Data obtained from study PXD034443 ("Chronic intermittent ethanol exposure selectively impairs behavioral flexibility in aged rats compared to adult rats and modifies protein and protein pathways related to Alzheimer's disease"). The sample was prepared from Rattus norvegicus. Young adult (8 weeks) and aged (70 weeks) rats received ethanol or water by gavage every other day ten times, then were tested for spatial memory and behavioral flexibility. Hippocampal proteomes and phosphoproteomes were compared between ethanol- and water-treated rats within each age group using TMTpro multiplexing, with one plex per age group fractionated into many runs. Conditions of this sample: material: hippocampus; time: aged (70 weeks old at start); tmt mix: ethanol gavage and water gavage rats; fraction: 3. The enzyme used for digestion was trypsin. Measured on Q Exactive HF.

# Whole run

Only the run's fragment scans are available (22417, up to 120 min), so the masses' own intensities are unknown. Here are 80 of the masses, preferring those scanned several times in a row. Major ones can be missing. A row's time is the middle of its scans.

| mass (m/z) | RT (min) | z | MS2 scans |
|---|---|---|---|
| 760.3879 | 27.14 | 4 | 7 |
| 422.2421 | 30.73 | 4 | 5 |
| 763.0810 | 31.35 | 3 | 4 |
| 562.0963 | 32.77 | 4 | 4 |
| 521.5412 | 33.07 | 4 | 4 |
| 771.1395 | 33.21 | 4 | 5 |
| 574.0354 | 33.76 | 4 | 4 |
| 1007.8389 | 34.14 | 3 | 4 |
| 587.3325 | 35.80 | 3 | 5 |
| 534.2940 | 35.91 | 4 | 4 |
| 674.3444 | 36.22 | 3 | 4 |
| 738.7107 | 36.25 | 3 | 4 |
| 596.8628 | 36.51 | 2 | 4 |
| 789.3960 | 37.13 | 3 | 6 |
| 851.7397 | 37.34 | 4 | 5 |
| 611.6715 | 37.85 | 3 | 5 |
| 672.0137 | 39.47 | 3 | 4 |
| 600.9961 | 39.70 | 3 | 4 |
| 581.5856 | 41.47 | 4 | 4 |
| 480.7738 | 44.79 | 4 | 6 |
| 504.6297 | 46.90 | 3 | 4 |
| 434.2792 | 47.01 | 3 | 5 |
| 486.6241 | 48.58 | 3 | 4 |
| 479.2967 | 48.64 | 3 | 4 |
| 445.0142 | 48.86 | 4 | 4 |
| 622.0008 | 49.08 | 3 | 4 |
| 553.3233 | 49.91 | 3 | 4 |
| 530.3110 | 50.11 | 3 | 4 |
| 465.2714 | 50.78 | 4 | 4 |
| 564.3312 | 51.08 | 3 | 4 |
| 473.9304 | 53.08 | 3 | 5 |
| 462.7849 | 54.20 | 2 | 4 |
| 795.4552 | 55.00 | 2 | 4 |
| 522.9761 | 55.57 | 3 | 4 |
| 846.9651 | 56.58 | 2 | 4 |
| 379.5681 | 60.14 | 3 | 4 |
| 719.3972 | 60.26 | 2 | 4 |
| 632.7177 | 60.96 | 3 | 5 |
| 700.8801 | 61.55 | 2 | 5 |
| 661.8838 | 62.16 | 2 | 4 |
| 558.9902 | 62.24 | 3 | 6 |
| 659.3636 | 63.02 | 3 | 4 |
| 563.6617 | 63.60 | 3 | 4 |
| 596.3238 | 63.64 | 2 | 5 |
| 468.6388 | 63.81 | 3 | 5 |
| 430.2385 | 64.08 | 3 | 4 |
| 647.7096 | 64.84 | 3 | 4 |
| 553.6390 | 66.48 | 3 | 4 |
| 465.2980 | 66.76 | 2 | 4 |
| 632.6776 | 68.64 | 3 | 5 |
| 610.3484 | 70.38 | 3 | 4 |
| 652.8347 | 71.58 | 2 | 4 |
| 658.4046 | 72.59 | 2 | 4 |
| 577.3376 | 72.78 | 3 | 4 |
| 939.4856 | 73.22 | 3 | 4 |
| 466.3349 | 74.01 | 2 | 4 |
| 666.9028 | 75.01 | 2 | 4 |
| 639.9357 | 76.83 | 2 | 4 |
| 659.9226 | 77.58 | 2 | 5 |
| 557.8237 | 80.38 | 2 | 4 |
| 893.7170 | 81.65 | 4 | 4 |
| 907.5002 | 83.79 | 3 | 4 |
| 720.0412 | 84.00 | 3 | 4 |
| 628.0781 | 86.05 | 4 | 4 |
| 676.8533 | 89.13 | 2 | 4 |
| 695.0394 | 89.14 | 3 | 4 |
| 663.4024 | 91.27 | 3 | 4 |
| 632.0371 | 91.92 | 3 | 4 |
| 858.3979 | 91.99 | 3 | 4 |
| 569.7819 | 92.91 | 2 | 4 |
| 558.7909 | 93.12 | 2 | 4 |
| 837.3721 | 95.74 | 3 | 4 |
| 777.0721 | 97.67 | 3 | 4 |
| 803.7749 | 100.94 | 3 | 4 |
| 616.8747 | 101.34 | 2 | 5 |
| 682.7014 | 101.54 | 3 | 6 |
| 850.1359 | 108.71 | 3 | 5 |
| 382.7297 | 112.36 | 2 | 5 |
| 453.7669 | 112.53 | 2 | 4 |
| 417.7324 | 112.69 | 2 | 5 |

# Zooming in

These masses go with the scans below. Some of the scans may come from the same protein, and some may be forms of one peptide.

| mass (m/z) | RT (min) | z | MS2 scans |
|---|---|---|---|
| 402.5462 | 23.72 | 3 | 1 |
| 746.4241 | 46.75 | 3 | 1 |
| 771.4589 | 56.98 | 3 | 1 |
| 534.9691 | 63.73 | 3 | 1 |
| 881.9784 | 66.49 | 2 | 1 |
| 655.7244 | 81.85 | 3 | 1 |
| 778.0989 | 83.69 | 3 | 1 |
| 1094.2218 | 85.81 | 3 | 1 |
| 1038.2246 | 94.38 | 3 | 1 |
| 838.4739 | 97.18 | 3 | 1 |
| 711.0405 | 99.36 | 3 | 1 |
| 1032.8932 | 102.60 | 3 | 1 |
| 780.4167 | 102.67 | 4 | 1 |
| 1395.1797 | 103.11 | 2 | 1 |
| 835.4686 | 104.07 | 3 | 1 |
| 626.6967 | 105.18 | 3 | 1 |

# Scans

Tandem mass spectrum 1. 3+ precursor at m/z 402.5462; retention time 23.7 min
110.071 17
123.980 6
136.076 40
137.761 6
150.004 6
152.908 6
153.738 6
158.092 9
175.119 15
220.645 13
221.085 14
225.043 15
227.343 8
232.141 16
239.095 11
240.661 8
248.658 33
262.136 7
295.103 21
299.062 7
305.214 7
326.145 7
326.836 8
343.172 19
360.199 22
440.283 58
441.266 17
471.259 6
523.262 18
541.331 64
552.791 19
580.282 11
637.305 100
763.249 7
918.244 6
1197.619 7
Assigned peaks: y1+ 175.119, y2+ 232.141, y3+ 360.199, y4+ 523.262, y4++ 262.136, y5+ 580.282, y6+ 637.305, y1-NH3+ 158.092, y3-NH3+ 343.172, a2+ 541.331, immonium Y 136.076, cleaved tag 305.214
Candidate: (+304.21)-TYGGYQGR
Posterior probability: 0.99
Also possible: nothing close
Source protein: Hyaluronan and proteoglycan link protein 1 (Hapln1, P03994)

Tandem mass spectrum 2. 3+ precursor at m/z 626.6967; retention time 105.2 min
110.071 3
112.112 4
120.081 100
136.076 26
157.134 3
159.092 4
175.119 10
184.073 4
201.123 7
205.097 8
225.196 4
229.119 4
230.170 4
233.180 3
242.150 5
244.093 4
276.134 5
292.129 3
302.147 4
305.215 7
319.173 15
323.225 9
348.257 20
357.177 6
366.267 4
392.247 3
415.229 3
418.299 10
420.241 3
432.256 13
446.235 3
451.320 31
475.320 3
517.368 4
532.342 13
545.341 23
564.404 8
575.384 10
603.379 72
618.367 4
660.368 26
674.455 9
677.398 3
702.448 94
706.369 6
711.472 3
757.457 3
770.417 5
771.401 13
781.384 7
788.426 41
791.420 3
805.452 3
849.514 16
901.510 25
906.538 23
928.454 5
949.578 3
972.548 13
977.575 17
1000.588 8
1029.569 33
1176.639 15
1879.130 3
Assigned peaks: y1+ 175.119, y3+ 319.173, y4+ 432.256, y5+ 545.341, y6+ 660.368, y7+ 788.426, y8+ 901.510, y9+ 972.548, y10+ 1029.569, y11+ 1176.639, b1+ 418.299, b2+ 475.320, b3+ 532.342, b4+ 603.379, b5+ 702.448, b6+ 849.514, b7+ 906.538, b8+ 977.575, y3-NH3+ 302.147, y4-NH3+ 415.229, y7-H2O+ 770.417, y7-NH3+ 771.401, a4+ 575.384, a5+ 674.455, a8+ 949.578, internal DI-CO 201.123, internal FG 205.097, internal DI 229.119, internal LQ 242.150, internal QD 244.093, internal FGA 276.134, internal LQD 357.177, immonium F 120.081, cleaved tag 305.215
Candidate: (+304.21)-LGGAVFGALQDILGSR
Posterior probability: 0.99
Also possible: nothing close
Source protein: Actin related protein 10 (Actr10, A0A8I6A8R4)

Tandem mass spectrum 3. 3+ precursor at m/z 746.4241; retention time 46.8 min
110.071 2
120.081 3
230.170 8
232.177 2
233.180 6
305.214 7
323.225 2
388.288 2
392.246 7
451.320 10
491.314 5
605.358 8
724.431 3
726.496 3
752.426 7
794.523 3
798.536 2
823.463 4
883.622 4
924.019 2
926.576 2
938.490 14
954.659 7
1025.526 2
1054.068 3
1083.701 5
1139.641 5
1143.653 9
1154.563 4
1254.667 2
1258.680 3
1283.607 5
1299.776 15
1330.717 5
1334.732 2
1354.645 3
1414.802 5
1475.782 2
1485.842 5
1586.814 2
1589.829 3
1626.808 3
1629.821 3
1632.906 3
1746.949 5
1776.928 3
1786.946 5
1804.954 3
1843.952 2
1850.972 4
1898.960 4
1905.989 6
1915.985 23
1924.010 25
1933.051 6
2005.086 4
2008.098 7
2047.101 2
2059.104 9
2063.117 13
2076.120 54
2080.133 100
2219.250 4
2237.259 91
Assigned peaks: none
Candidate: none found

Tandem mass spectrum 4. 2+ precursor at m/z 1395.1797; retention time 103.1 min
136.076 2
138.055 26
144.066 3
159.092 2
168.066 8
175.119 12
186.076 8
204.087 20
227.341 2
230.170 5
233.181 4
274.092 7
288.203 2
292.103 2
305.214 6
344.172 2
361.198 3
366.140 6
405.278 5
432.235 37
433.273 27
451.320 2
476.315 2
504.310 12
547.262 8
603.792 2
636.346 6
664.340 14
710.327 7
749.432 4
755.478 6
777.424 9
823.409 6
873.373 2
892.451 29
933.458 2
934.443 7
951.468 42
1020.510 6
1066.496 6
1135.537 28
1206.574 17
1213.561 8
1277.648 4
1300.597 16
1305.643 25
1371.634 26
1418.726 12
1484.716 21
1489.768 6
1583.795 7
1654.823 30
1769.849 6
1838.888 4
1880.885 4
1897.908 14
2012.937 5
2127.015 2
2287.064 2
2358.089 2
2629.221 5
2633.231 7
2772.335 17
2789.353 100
Assigned peaks: y1+ 175.119, y2+ 361.198, y3+ 432.235, y4+ 547.262, y5+ 710.327, y6+ 823.409, y7+ 951.468, y8+ 1066.496, y9+ 1213.561, y10+ 1300.597, y11+ 1371.634, y12+ 1484.716, y13+ 1583.795, y14+ 1654.823, y15+ 1769.849, y16+ 1897.908, y17+ 2012.937, b1+ 433.273, b2+ 504.310, b3+ 664.340, b4+ 777.424, b5+ 892.451, b6+ 1020.510, b7+ 1135.537, b8+ 1206.574, b9+ 1305.643, b10+ 1418.726, b11+ 1489.768, b14+ 1838.888, y2-NH3+ 344.172, y7-H2O+ 933.458, y7-NH3+ 934.443, y16-NH3+ 1880.885, a1+ 405.278, a2+ 476.315, a3+ 636.346, a4+ 749.432, a9+ 1277.648, prec+ 2789.353, immonium Y 136.076, immonium W 159.092, cleaved tag 305.214
Candidate: (+304.21)-QAC(+57.02)LDQDAVIASFDQLYDAWR
Posterior probability: 0.99
Also possible: nothing close
Source protein: Hyaluronan and proteoglycan link protein 1 (Hapln1, P03994)

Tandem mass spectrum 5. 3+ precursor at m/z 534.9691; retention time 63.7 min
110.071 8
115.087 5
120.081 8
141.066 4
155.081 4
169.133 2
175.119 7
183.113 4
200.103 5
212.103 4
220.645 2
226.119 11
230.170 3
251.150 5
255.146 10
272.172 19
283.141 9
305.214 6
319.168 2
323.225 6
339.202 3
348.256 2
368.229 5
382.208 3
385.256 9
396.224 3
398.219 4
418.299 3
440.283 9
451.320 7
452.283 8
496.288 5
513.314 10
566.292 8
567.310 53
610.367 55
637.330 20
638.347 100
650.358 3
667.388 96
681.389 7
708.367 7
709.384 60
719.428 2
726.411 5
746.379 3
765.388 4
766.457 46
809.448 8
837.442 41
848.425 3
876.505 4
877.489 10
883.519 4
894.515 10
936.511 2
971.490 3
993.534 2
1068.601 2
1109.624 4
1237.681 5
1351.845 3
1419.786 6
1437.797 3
Assigned peaks: y1+ 175.119, y2+ 272.172, y3+ 385.256, y4+ 513.314, y5+ 610.367, y6+ 667.388, y7+ 766.457, y8+ 894.515, b1+ 452.283, b2+ 567.310, b3+ 638.347, b4+ 709.384, b5+ 837.442, b6+ 936.511, b7+ 993.534, y2-NH3+ 255.146, y3-NH3+ 368.229, y4-NH3+ 496.288, y6-NH3+ 650.358, y8-NH3+ 877.489, a4+ 681.389, a5+ 809.448, internal GP 155.081, internal AQ 200.103, internal PQ 226.119, internal GPQ 283.141, internal PQI 339.202, internal QVGP 382.208, internal GPQI 396.224, immonium F 120.081, cleaved tag 305.214
Candidate: (+304.21)-FDAAQVGPQIPR
Posterior probability: 0.99
Also possible: nothing close
Source protein: F-box/LRR-repeat protein 15 (Fbxl15, D4ABB4)

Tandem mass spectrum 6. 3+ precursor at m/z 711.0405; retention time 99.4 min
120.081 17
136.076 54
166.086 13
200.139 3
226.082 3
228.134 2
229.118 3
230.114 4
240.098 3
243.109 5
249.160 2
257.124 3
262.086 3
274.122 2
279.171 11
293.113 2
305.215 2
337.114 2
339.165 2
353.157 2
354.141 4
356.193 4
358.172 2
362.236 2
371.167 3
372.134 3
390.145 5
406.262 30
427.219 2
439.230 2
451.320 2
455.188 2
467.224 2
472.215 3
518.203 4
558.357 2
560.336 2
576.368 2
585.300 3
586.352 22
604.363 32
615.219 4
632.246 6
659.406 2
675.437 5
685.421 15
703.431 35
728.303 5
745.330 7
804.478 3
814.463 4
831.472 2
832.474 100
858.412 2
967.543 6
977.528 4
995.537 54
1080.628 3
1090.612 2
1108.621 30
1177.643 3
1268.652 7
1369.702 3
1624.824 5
Assigned peaks: y1+ 166.086, y2+ 279.171, b1+ 406.262, b3+ 604.363, b4+ 703.431, b5+ 832.474, b6+ 995.537, b7+ 1108.621, b8+ 1268.652, b9+ 1369.702, b3-H2O+ 586.352, b4-H2O+ 685.421, b5-H2O+ 814.463, b6-H2O+ 977.528, b7-H2O+ 1090.612, a3+ 576.368, a4+ 675.437, a5+ 804.478, a6+ 967.543, a7+ 1080.628, internal NI-CO 200.139, internal NI 228.134, internal VE 229.118, internal TQ 230.114, internal QN 243.109, internal QQ 257.124, internal C(+57.02)T 262.086, internal IC(+57.02) 274.122, internal EY 293.113, internal QNI 356.193, internal TQQ 358.172, internal QQN 371.167, internal C(+57.02)TQ-H2O 372.134, internal C(+57.02)TQ 390.145, internal PTVE 427.219, internal TQQN 472.215, internal C(+57.02)TQQ 518.203, immonium F 120.081, immonium Y 136.076, cleaved tag 305.215
Candidate: (+304.21)-TPTVEYIC(+57.02)TQQNILF
Posterior probability: 0.99
Also possible: nothing close
Source protein: Calcium binding protein 39 (Cab39, D3ZJ77)

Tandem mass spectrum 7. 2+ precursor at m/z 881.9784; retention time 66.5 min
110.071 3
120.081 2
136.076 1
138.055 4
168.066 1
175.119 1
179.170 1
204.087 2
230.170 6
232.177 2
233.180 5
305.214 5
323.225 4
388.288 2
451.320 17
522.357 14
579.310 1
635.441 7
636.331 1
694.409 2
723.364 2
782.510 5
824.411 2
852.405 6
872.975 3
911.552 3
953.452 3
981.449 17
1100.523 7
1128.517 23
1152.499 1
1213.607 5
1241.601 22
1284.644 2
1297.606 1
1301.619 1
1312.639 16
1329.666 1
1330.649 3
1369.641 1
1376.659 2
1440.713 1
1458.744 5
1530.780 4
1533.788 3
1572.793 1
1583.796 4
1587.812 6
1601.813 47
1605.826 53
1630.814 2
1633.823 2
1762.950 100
Assigned peaks: y1+ 451.320, y2+ 522.357, y3+ 635.441, y4+ 782.510, y5+ 911.552, b2+ 579.310, b3+ 636.331, b4+ 723.364, b5+ 852.405, b6+ 981.449, b7+ 1128.517, b8+ 1241.601, b9+ 1312.639, a5+ 824.411, a6+ 953.452, a7+ 1100.523, a8+ 1213.607, a9+ 1284.644, prec-H2O++ 872.975, prec+ 1762.950, immonium F 120.081, immonium Y 136.076, cleaved tag 305.214
Candidate: (+304.21)-Q(-17.03)YGSEEFLAK(+304.21)
Posterior probability: 0.75
Also possible: other, probability 0.25
Source protein: T-complex protein 1 subunit theta (Cct8, D4ACB8), if the peptide is right

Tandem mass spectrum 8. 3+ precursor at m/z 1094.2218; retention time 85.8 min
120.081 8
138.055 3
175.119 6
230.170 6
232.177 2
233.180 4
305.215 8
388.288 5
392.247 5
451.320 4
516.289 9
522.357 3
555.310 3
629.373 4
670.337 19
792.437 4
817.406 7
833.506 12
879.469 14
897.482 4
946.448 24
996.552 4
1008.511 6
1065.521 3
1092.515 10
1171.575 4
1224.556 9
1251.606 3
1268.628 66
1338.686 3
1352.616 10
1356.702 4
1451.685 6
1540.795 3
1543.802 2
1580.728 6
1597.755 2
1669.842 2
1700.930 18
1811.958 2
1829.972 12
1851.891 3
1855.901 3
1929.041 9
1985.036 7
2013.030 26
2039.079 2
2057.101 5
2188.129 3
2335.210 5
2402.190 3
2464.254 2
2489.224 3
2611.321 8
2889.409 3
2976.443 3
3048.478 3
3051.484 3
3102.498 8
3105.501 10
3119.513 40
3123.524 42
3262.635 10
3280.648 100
Assigned peaks: y1+ 175.119, y5+ 516.289, y6+ 629.373, y7+ 792.437, y8+ 879.469, y9+ 1008.511, y10+ 1171.575, y11+ 1268.628, y12+ 1700.930, y13+ 1829.972, y14+ 1929.041, y15+ 2057.101, y16+ 2188.129, y17+ 2335.210, y18+ 2464.254, y19+ 2611.321, y21+ 2889.409, b1+ 392.247, b2+ 555.310, b3+ 670.337, b4+ 817.406, b5+ 946.448, b7+ 1224.556, b8+ 1352.616, b9+ 1451.685, b10+ 1580.728, b11+ 2013.030, b14+ 2402.190, b15+ 2489.224, y11-NH3+ 1251.606, y13-H2O+ 1811.958, y15-H2O+ 2039.079, a11+ 1985.036, prec+ 3280.648, immonium F 120.081, cleaved tag 305.215
Candidate: (+304.21)-SYDFEFMQVEK(+304.21)PYESYIGANVR
Posterior probability: 0.99
Also possible: nothing close
Source protein: Vacuolar protein sorting-associated protein 26A (Vps26a, Q6AY86)

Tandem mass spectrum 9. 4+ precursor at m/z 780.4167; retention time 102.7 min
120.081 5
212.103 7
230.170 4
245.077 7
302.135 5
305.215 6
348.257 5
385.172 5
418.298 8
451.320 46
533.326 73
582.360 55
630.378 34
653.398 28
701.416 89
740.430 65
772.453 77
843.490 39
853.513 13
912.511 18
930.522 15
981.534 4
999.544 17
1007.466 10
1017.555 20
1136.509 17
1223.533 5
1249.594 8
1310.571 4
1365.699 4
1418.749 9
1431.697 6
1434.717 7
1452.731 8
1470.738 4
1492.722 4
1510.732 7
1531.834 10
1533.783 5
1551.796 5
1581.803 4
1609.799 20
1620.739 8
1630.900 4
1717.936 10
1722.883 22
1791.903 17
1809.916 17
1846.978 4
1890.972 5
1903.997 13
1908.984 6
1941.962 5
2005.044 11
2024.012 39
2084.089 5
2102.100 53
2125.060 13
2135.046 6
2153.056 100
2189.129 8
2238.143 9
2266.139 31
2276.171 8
Assigned peaks: none
Candidate: no confident match

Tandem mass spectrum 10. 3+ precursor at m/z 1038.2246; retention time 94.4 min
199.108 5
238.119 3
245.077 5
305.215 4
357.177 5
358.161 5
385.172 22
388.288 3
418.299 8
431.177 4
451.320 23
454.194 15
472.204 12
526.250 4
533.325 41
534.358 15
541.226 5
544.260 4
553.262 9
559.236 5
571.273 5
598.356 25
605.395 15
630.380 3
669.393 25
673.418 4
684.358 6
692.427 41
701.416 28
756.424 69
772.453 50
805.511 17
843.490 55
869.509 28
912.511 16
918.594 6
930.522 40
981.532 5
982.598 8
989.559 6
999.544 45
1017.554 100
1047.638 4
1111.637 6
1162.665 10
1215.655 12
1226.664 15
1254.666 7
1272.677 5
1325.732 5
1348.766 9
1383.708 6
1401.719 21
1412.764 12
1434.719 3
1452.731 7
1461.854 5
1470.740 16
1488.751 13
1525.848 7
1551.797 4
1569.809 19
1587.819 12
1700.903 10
Assigned peaks: y1+ 451.320, y2+ 598.356, y3+ 669.393, y4+ 756.424, y5+ 869.509, y6+ 982.598, y7+ 1111.637, y8+ 1226.664, y9+ 1325.732, y10+ 1412.764, y11+ 1525.848, b1+ 418.299, b2+ 533.325, b3+ 630.380, b4+ 701.416, b5+ 772.453, b6+ 843.490, b7+ 930.522, b8+ 1017.554, b10+ 1215.655, b11+ 1272.677, b12+ 1401.719, b13+ 1488.751, b14+ 1587.819, b15+ 1700.903, y2-CH4SO+ 534.358, y3-CH4SO+ 605.395, y4-CH4SO+ 692.427, y5-CH4SO+ 805.511, y6-CH4SO+ 918.594, y7-CH4SO+ 1047.638, y8-CH4SO+ 1162.665, y10-CH4SO+ 1348.766, y11-CH4SO+ 1461.854, b7-H2O+ 912.511, b8-H2O+ 999.544, b11-H2O+ 1254.666, b12-H2O+ 1383.708, b13-H2O+ 1470.740, b14-H2O+ 1569.809, a4+ 673.418, a8+ 989.559, internal PT 199.108, internal DE 245.077, internal DEL 358.161, internal PTGE 385.172, internal SVDE 431.177, internal PTGES 472.204, internal PTGESV 571.273, cleaved tag 305.215
Candidate: (+304.21)-LDPAAASSPTGESVISVDELISAM(+15.99)K(+304.21)
Posterior probability: 0.99
Also possible: nothing close
Source protein: Mitochondrial proton/calcium exchanger protein (Letm1, Q5XIN6)

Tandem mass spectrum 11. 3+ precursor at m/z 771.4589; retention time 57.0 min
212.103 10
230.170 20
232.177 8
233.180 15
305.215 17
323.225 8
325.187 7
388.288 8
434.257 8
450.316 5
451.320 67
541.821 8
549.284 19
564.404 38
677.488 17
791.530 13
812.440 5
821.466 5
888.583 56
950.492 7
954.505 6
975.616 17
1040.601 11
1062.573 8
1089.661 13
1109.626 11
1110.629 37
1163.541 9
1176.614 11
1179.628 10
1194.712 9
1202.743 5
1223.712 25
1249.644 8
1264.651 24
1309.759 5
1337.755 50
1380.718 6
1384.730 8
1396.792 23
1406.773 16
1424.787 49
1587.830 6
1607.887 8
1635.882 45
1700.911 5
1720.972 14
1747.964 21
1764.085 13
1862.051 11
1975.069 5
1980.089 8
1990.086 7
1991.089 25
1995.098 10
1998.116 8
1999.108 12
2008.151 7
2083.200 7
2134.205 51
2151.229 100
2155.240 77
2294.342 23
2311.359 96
Assigned peaks: y1+ 451.320, y2+ 564.404, y3+ 677.488, y4+ 791.530, y5+ 888.583, y6+ 975.616, y7+ 1089.661, y8+ 1202.743, y10+ 1764.085, b1+ 434.257, b2+ 549.284, b4+ 1110.629, b5+ 1223.712, b6+ 1337.755, b7+ 1424.787, b9+ 1635.882, b11+ 1862.051, b7-H2O+ 1406.773, a6+ 1309.759, a7+ 1396.792, a9+ 1607.887, internal PNL 325.187, cleaved tag 305.215
Candidate: (+304.21)-EDK(+304.21)EINSPNLLK(+304.21)
Posterior probability: 0.99
Also possible: nothing close
Source protein: SOS Ras/Rho guanine nucleotide exchange factor 2 (Sos2, A0ABK0M1M3)

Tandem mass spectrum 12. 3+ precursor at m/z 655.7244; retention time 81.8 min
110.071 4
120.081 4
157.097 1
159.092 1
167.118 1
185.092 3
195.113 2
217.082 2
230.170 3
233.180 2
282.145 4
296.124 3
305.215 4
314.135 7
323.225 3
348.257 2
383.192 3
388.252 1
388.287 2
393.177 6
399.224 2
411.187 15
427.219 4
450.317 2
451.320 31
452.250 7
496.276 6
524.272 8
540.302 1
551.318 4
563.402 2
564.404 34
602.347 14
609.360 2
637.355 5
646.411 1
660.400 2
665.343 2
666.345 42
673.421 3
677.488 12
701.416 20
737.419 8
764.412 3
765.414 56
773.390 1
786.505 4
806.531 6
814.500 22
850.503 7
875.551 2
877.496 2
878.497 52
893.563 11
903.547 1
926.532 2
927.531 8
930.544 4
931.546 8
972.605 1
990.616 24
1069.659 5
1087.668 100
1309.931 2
Assigned peaks: y1+ 451.320, y2+ 564.404, y3+ 677.488, y4+ 806.531, y5+ 893.563, y6+ 990.616, y7+ 1087.668, b1+ 452.250, b2+ 551.318, b3+ 666.345, b4+ 765.414, b5+ 878.497, y5-H2O+ 875.551, y6-H2O+ 972.605, y7-H2O+ 1069.659, b3-CH4SO+ 602.347, b4-CH4SO+ 701.416, b5-CH4SO+ 814.500, a4+ 737.419, a5+ 850.503, internal PS-CO 157.097, internal PP-CO 167.118, internal PS 185.092, internal PP 195.113, internal SE 217.082, internal PPS 282.145, internal PSE-H2O 296.124, internal PSE 314.135, internal PPSE 411.187, internal PSEI 427.219, internal PPSEI 524.272, internal PSEIL 540.302, internal PPSEIL 637.355, cleaved tag 305.215
Candidate: (+304.21)-M(+15.99)VDVIPPSEILK(+304.21)
Posterior probability: 0.99
Also possible: nothing close
Source protein: Mitochondrial proton/calcium exchanger protein (Letm1, Q5XIN6)

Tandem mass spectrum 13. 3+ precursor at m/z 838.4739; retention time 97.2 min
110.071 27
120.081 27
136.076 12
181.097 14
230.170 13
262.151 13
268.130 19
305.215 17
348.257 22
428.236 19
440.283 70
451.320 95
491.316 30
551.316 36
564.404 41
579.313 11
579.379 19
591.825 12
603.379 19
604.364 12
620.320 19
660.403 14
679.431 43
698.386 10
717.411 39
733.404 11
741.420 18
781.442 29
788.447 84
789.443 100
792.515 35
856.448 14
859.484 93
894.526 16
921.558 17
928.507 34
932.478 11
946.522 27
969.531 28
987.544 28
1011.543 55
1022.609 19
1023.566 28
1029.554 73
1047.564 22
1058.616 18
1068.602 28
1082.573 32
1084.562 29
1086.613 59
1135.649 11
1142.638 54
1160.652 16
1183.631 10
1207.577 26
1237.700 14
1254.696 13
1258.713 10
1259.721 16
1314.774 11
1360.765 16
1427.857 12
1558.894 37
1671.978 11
Assigned peaks: y1+ 451.320, y2+ 564.404, y3+ 679.431, y4+ 792.515, y5+ 921.558, y6+ 1022.609, y8+ 1254.696, b2+ 491.316, b4+ 717.411, b5+ 788.447, b6+ 859.484, b7+ 946.522, b8+ 1047.564, b9+ 1160.652, b10+ 1259.721, b11+ 1360.765, b7-H2O+ 928.507, b8-H2O+ 1029.554, b9-H2O+ 1142.638, cleaved tag 305.215
Candidate: (+304.21)-SVPEAASTLVTMTELDIK(+304.21)
Posterior probability: 0.99
Also possible: nothing close
Source protein: RAD50-interacting protein 1 (Rint1, A0A8I5ZVY6)

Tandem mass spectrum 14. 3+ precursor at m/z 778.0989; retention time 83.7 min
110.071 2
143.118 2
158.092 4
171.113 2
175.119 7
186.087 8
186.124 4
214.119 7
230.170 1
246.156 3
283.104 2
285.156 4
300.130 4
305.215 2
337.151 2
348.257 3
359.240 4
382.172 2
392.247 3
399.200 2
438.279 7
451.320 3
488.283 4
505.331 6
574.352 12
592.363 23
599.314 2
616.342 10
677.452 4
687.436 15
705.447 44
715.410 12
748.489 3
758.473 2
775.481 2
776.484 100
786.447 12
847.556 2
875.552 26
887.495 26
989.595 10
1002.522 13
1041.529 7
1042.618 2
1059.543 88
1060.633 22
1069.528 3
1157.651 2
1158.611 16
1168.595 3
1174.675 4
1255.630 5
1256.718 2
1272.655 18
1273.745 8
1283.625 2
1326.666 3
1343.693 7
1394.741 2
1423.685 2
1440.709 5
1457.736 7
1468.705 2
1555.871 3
Assigned peaks: y1+ 175.119, y2+ 246.156, y3+ 359.240, y4+ 488.283, y5+ 616.342, y6+ 715.410, y7+ 786.447, y8+ 887.495, y9+ 1002.522, y10+ 1059.543, y11+ 1158.611, y12+ 1272.655, y13+ 1343.693, y14+ 1457.736, b1+ 392.247, b2+ 505.331, b3+ 592.363, b4+ 705.447, b5+ 776.484, b6+ 875.552, b7+ 989.595, b8+ 1060.633, b9+ 1174.675, b10+ 1273.745, y1-NH3+ 158.092, y5-NH3+ 599.314, y10-H2O+ 1041.529, y12-NH3+ 1255.630, y13-NH3+ 1326.666, y14-NH3+ 1440.709, b3-H2O+ 574.352, b4-H2O+ 687.436, b5-H2O+ 758.473, b8-H2O+ 1042.618, b9-NH3+ 1157.651, b10-NH3+ 1256.718, a4+ 677.452, a5+ 748.489, a6+ 847.556, internal AV-CO 143.118, internal AV 171.113, internal NA 186.087, internal VN-CO 186.124, internal VN 214.119, internal AVN 285.156, internal NAN 300.130, internal VNAN 399.200, cleaved tag 305.215
Candidate: (+304.21)-SLSLAVNANVGDTAVQELAR
Posterior probability: 0.99
Also possible: nothing close
Source protein: F-box/LRR-repeat protein 15 (Fbxl15, D4ABB4)

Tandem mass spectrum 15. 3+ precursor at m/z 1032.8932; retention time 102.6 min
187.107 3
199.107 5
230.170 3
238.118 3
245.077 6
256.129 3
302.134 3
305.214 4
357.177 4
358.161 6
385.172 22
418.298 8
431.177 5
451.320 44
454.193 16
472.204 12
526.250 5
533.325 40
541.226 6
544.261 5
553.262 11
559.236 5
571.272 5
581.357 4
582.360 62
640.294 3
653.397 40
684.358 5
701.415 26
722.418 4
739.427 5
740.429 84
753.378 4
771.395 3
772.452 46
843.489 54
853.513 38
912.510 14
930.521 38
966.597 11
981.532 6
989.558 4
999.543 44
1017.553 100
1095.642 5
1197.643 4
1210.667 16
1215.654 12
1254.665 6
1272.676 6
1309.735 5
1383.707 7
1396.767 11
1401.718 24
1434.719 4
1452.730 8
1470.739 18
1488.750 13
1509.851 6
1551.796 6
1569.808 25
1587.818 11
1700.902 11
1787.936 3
Relative to scan 10, the neutral mass is about 15.99 Da lighter. Recurring here: scan 10's b8+, b10+, b11+, b12+, b13+, b14+, b15+ and y1+. Moved by the same mass: that scan's y2+ to 582.360, y3+ to 653.397, y4+ to 740.429, y5+ to 853.513, y6+ to 966.597.
Assigned peaks: y1+ 451.320, y2+ 582.360, y3+ 653.397, y4+ 740.429, y5+ 853.513, y6+ 966.597, y7+ 1095.642, y8+ 1210.667, y9+ 1309.735, y10+ 1396.767, y11+ 1509.851, b1+ 418.298, b2+ 533.325, b4+ 701.415, b5+ 772.452, b6+ 843.489, b7+ 930.521, b8+ 1017.553, b10+ 1215.654, b11+ 1272.676, b12+ 1401.718, b13+ 1488.750, b14+ 1587.818, b15+ 1700.902, b16+ 1787.936, y4-H2O+ 722.418, b7-H2O+ 912.510, b8-H2O+ 999.543, b10-H2O+ 1197.643, b11-H2O+ 1254.665, b12-H2O+ 1383.707, b13-H2O+ 1470.739, b14-H2O+ 1569.808, a8+ 989.558, internal SV 187.107, internal PT 199.107, internal PTG-H2O 238.118, internal DE 245.077, internal PTG 256.129, internal SVD 302.134, internal DEL 358.161, internal PTGE 385.172, internal SVDE 431.177, internal PTGES 472.204, internal PTGESV 571.272, cleaved tag 305.214
Candidate: (+304.21)-LDPAAASSPTGESVISVDELISAMK(+304.21)
Posterior probability: 0.99
Also possible: nothing close
Source protein: Mitochondrial proton/calcium exchanger protein (Letm1, Q5XIN6)

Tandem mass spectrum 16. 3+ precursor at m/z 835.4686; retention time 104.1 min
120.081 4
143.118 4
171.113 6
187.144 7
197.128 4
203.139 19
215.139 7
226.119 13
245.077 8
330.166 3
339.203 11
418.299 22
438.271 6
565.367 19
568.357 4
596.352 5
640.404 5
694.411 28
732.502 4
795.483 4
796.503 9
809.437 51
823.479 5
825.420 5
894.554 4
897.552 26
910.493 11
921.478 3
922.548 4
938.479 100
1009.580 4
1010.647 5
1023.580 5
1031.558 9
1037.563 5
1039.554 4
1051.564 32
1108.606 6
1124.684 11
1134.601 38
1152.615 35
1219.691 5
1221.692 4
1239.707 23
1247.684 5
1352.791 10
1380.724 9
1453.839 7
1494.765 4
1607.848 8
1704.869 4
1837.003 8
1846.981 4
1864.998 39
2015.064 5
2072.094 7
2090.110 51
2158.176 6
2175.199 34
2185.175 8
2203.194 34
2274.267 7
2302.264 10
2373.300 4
Assigned peaks: y2+ 203.139, y6+ 640.404, y7+ 796.503, y8+ 897.552, y10+ 1124.684, y11+ 1239.707, y12+ 1352.791, y13+ 1453.839, b1+ 418.299, b2+ 565.367, b3+ 694.411, b4+ 809.437, b5+ 938.479, b6+ 1051.564, b7+ 1152.615, b9+ 1380.724, b10+ 1494.765, b11+ 1607.848, b13+ 1864.998, b15+ 2090.110, b16+ 2203.194, b17+ 2302.264, b18+ 2373.300, y11-H2O+ 1221.692, b7-H2O+ 1134.601, b8-H2O+ 1247.684, b13-H2O+ 1846.981, b15-H2O+ 2072.094, b16-H2O+ 2185.175, a13+ 1837.003, a16+ 2175.199, a17+ 2274.267, internal VA-CO 143.118, internal VA 171.113, internal LT-CO 187.144, internal LT-H2O 197.128, internal LT 215.139, internal PQ 226.119, internal ED 245.077, internal TLD 330.166, internal PQL 339.203, internal PQLV 438.271, immonium F 120.081
Candidate: (+304.21)-LFEDELTLDNLTRPQLVAL
Posterior probability: 0.99
Also possible: nothing close
Source protein: Mitochondrial proton/calcium exchanger protein (Letm1, Q5XIN6)

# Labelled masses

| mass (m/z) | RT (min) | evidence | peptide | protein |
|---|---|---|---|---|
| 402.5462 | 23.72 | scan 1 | (+304.21)-TYGGYQGR | Hapln1 |
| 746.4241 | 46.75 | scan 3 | unlabelled | - |
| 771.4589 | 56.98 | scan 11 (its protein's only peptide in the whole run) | (+304.21)-EDK(+304.21)EINSPNLLK(+304.21) | Sos2 (rests on one peptide) |
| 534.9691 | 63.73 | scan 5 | (+304.21)-FDAAQVGPQIPR | Fbxl15 |
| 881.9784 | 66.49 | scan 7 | (+304.21)-Q(-17.03)YGSEEFLAK(+304.21) (uncertain) | Cct8, if the peptide is right |
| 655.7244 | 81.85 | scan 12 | (+304.21)-M(+15.99)VDVIPPSEILK(+304.21) | Letm1 |
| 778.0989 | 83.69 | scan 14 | (+304.21)-SLSLAVNANVGDTAVQELAR | Fbxl15 |
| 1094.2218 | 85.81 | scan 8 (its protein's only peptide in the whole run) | (+304.21)-SYDFEFMQVEK(+304.21)PYESYIGANVR | Vps26a (rests on one peptide) |
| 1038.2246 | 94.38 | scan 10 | (+304.21)-LDPAAASSPTGESVISVDELISAM(+15.99)K(+304.21) | Letm1 |
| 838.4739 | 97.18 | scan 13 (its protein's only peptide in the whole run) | (+304.21)-SVPEAASTLVTMTELDIK(+304.21) | Rint1 (rests on one peptide) |
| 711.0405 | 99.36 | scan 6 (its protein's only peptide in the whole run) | (+304.21)-TPTVEYIC(+57.02)TQQNILF | Cab39 (rests on one peptide) |
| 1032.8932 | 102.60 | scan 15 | (+304.21)-LDPAAASSPTGESVISVDELISAMK(+304.21) | Letm1 |
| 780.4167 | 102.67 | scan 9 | unlabelled | - |
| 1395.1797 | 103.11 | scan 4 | (+304.21)-QAC(+57.02)LDQDAVIASFDQLYDAWR | Hapln1 |
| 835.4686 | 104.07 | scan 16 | (+304.21)-LFEDELTLDNLTRPQLVAL | Letm1 |
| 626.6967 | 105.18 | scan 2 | (+304.21)-LGGAVFGALQDILGSR | Actr10 |

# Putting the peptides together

- Scans 1 and 4: 2 peptides of Hyaluronan and proteoglycan link protein 1 (Hapln1, P03994). These scans cover residues 104-111 and 179-199 of its 354 residues.
- Scans 5 and 14: 2 peptides of F-box/LRR-repeat protein 15 (Fbxl15, D4ABB4). These scans cover residues 65-76 and 197-216 of its 300 residues.
- Scans 10, 12, 15 and 16: 3 peptides of Mitochondrial proton/calcium exchanger protein (Letm1, Q5XIN6). These scans cover residues 310-328, 514-525 and 634-658 of its 739 residues.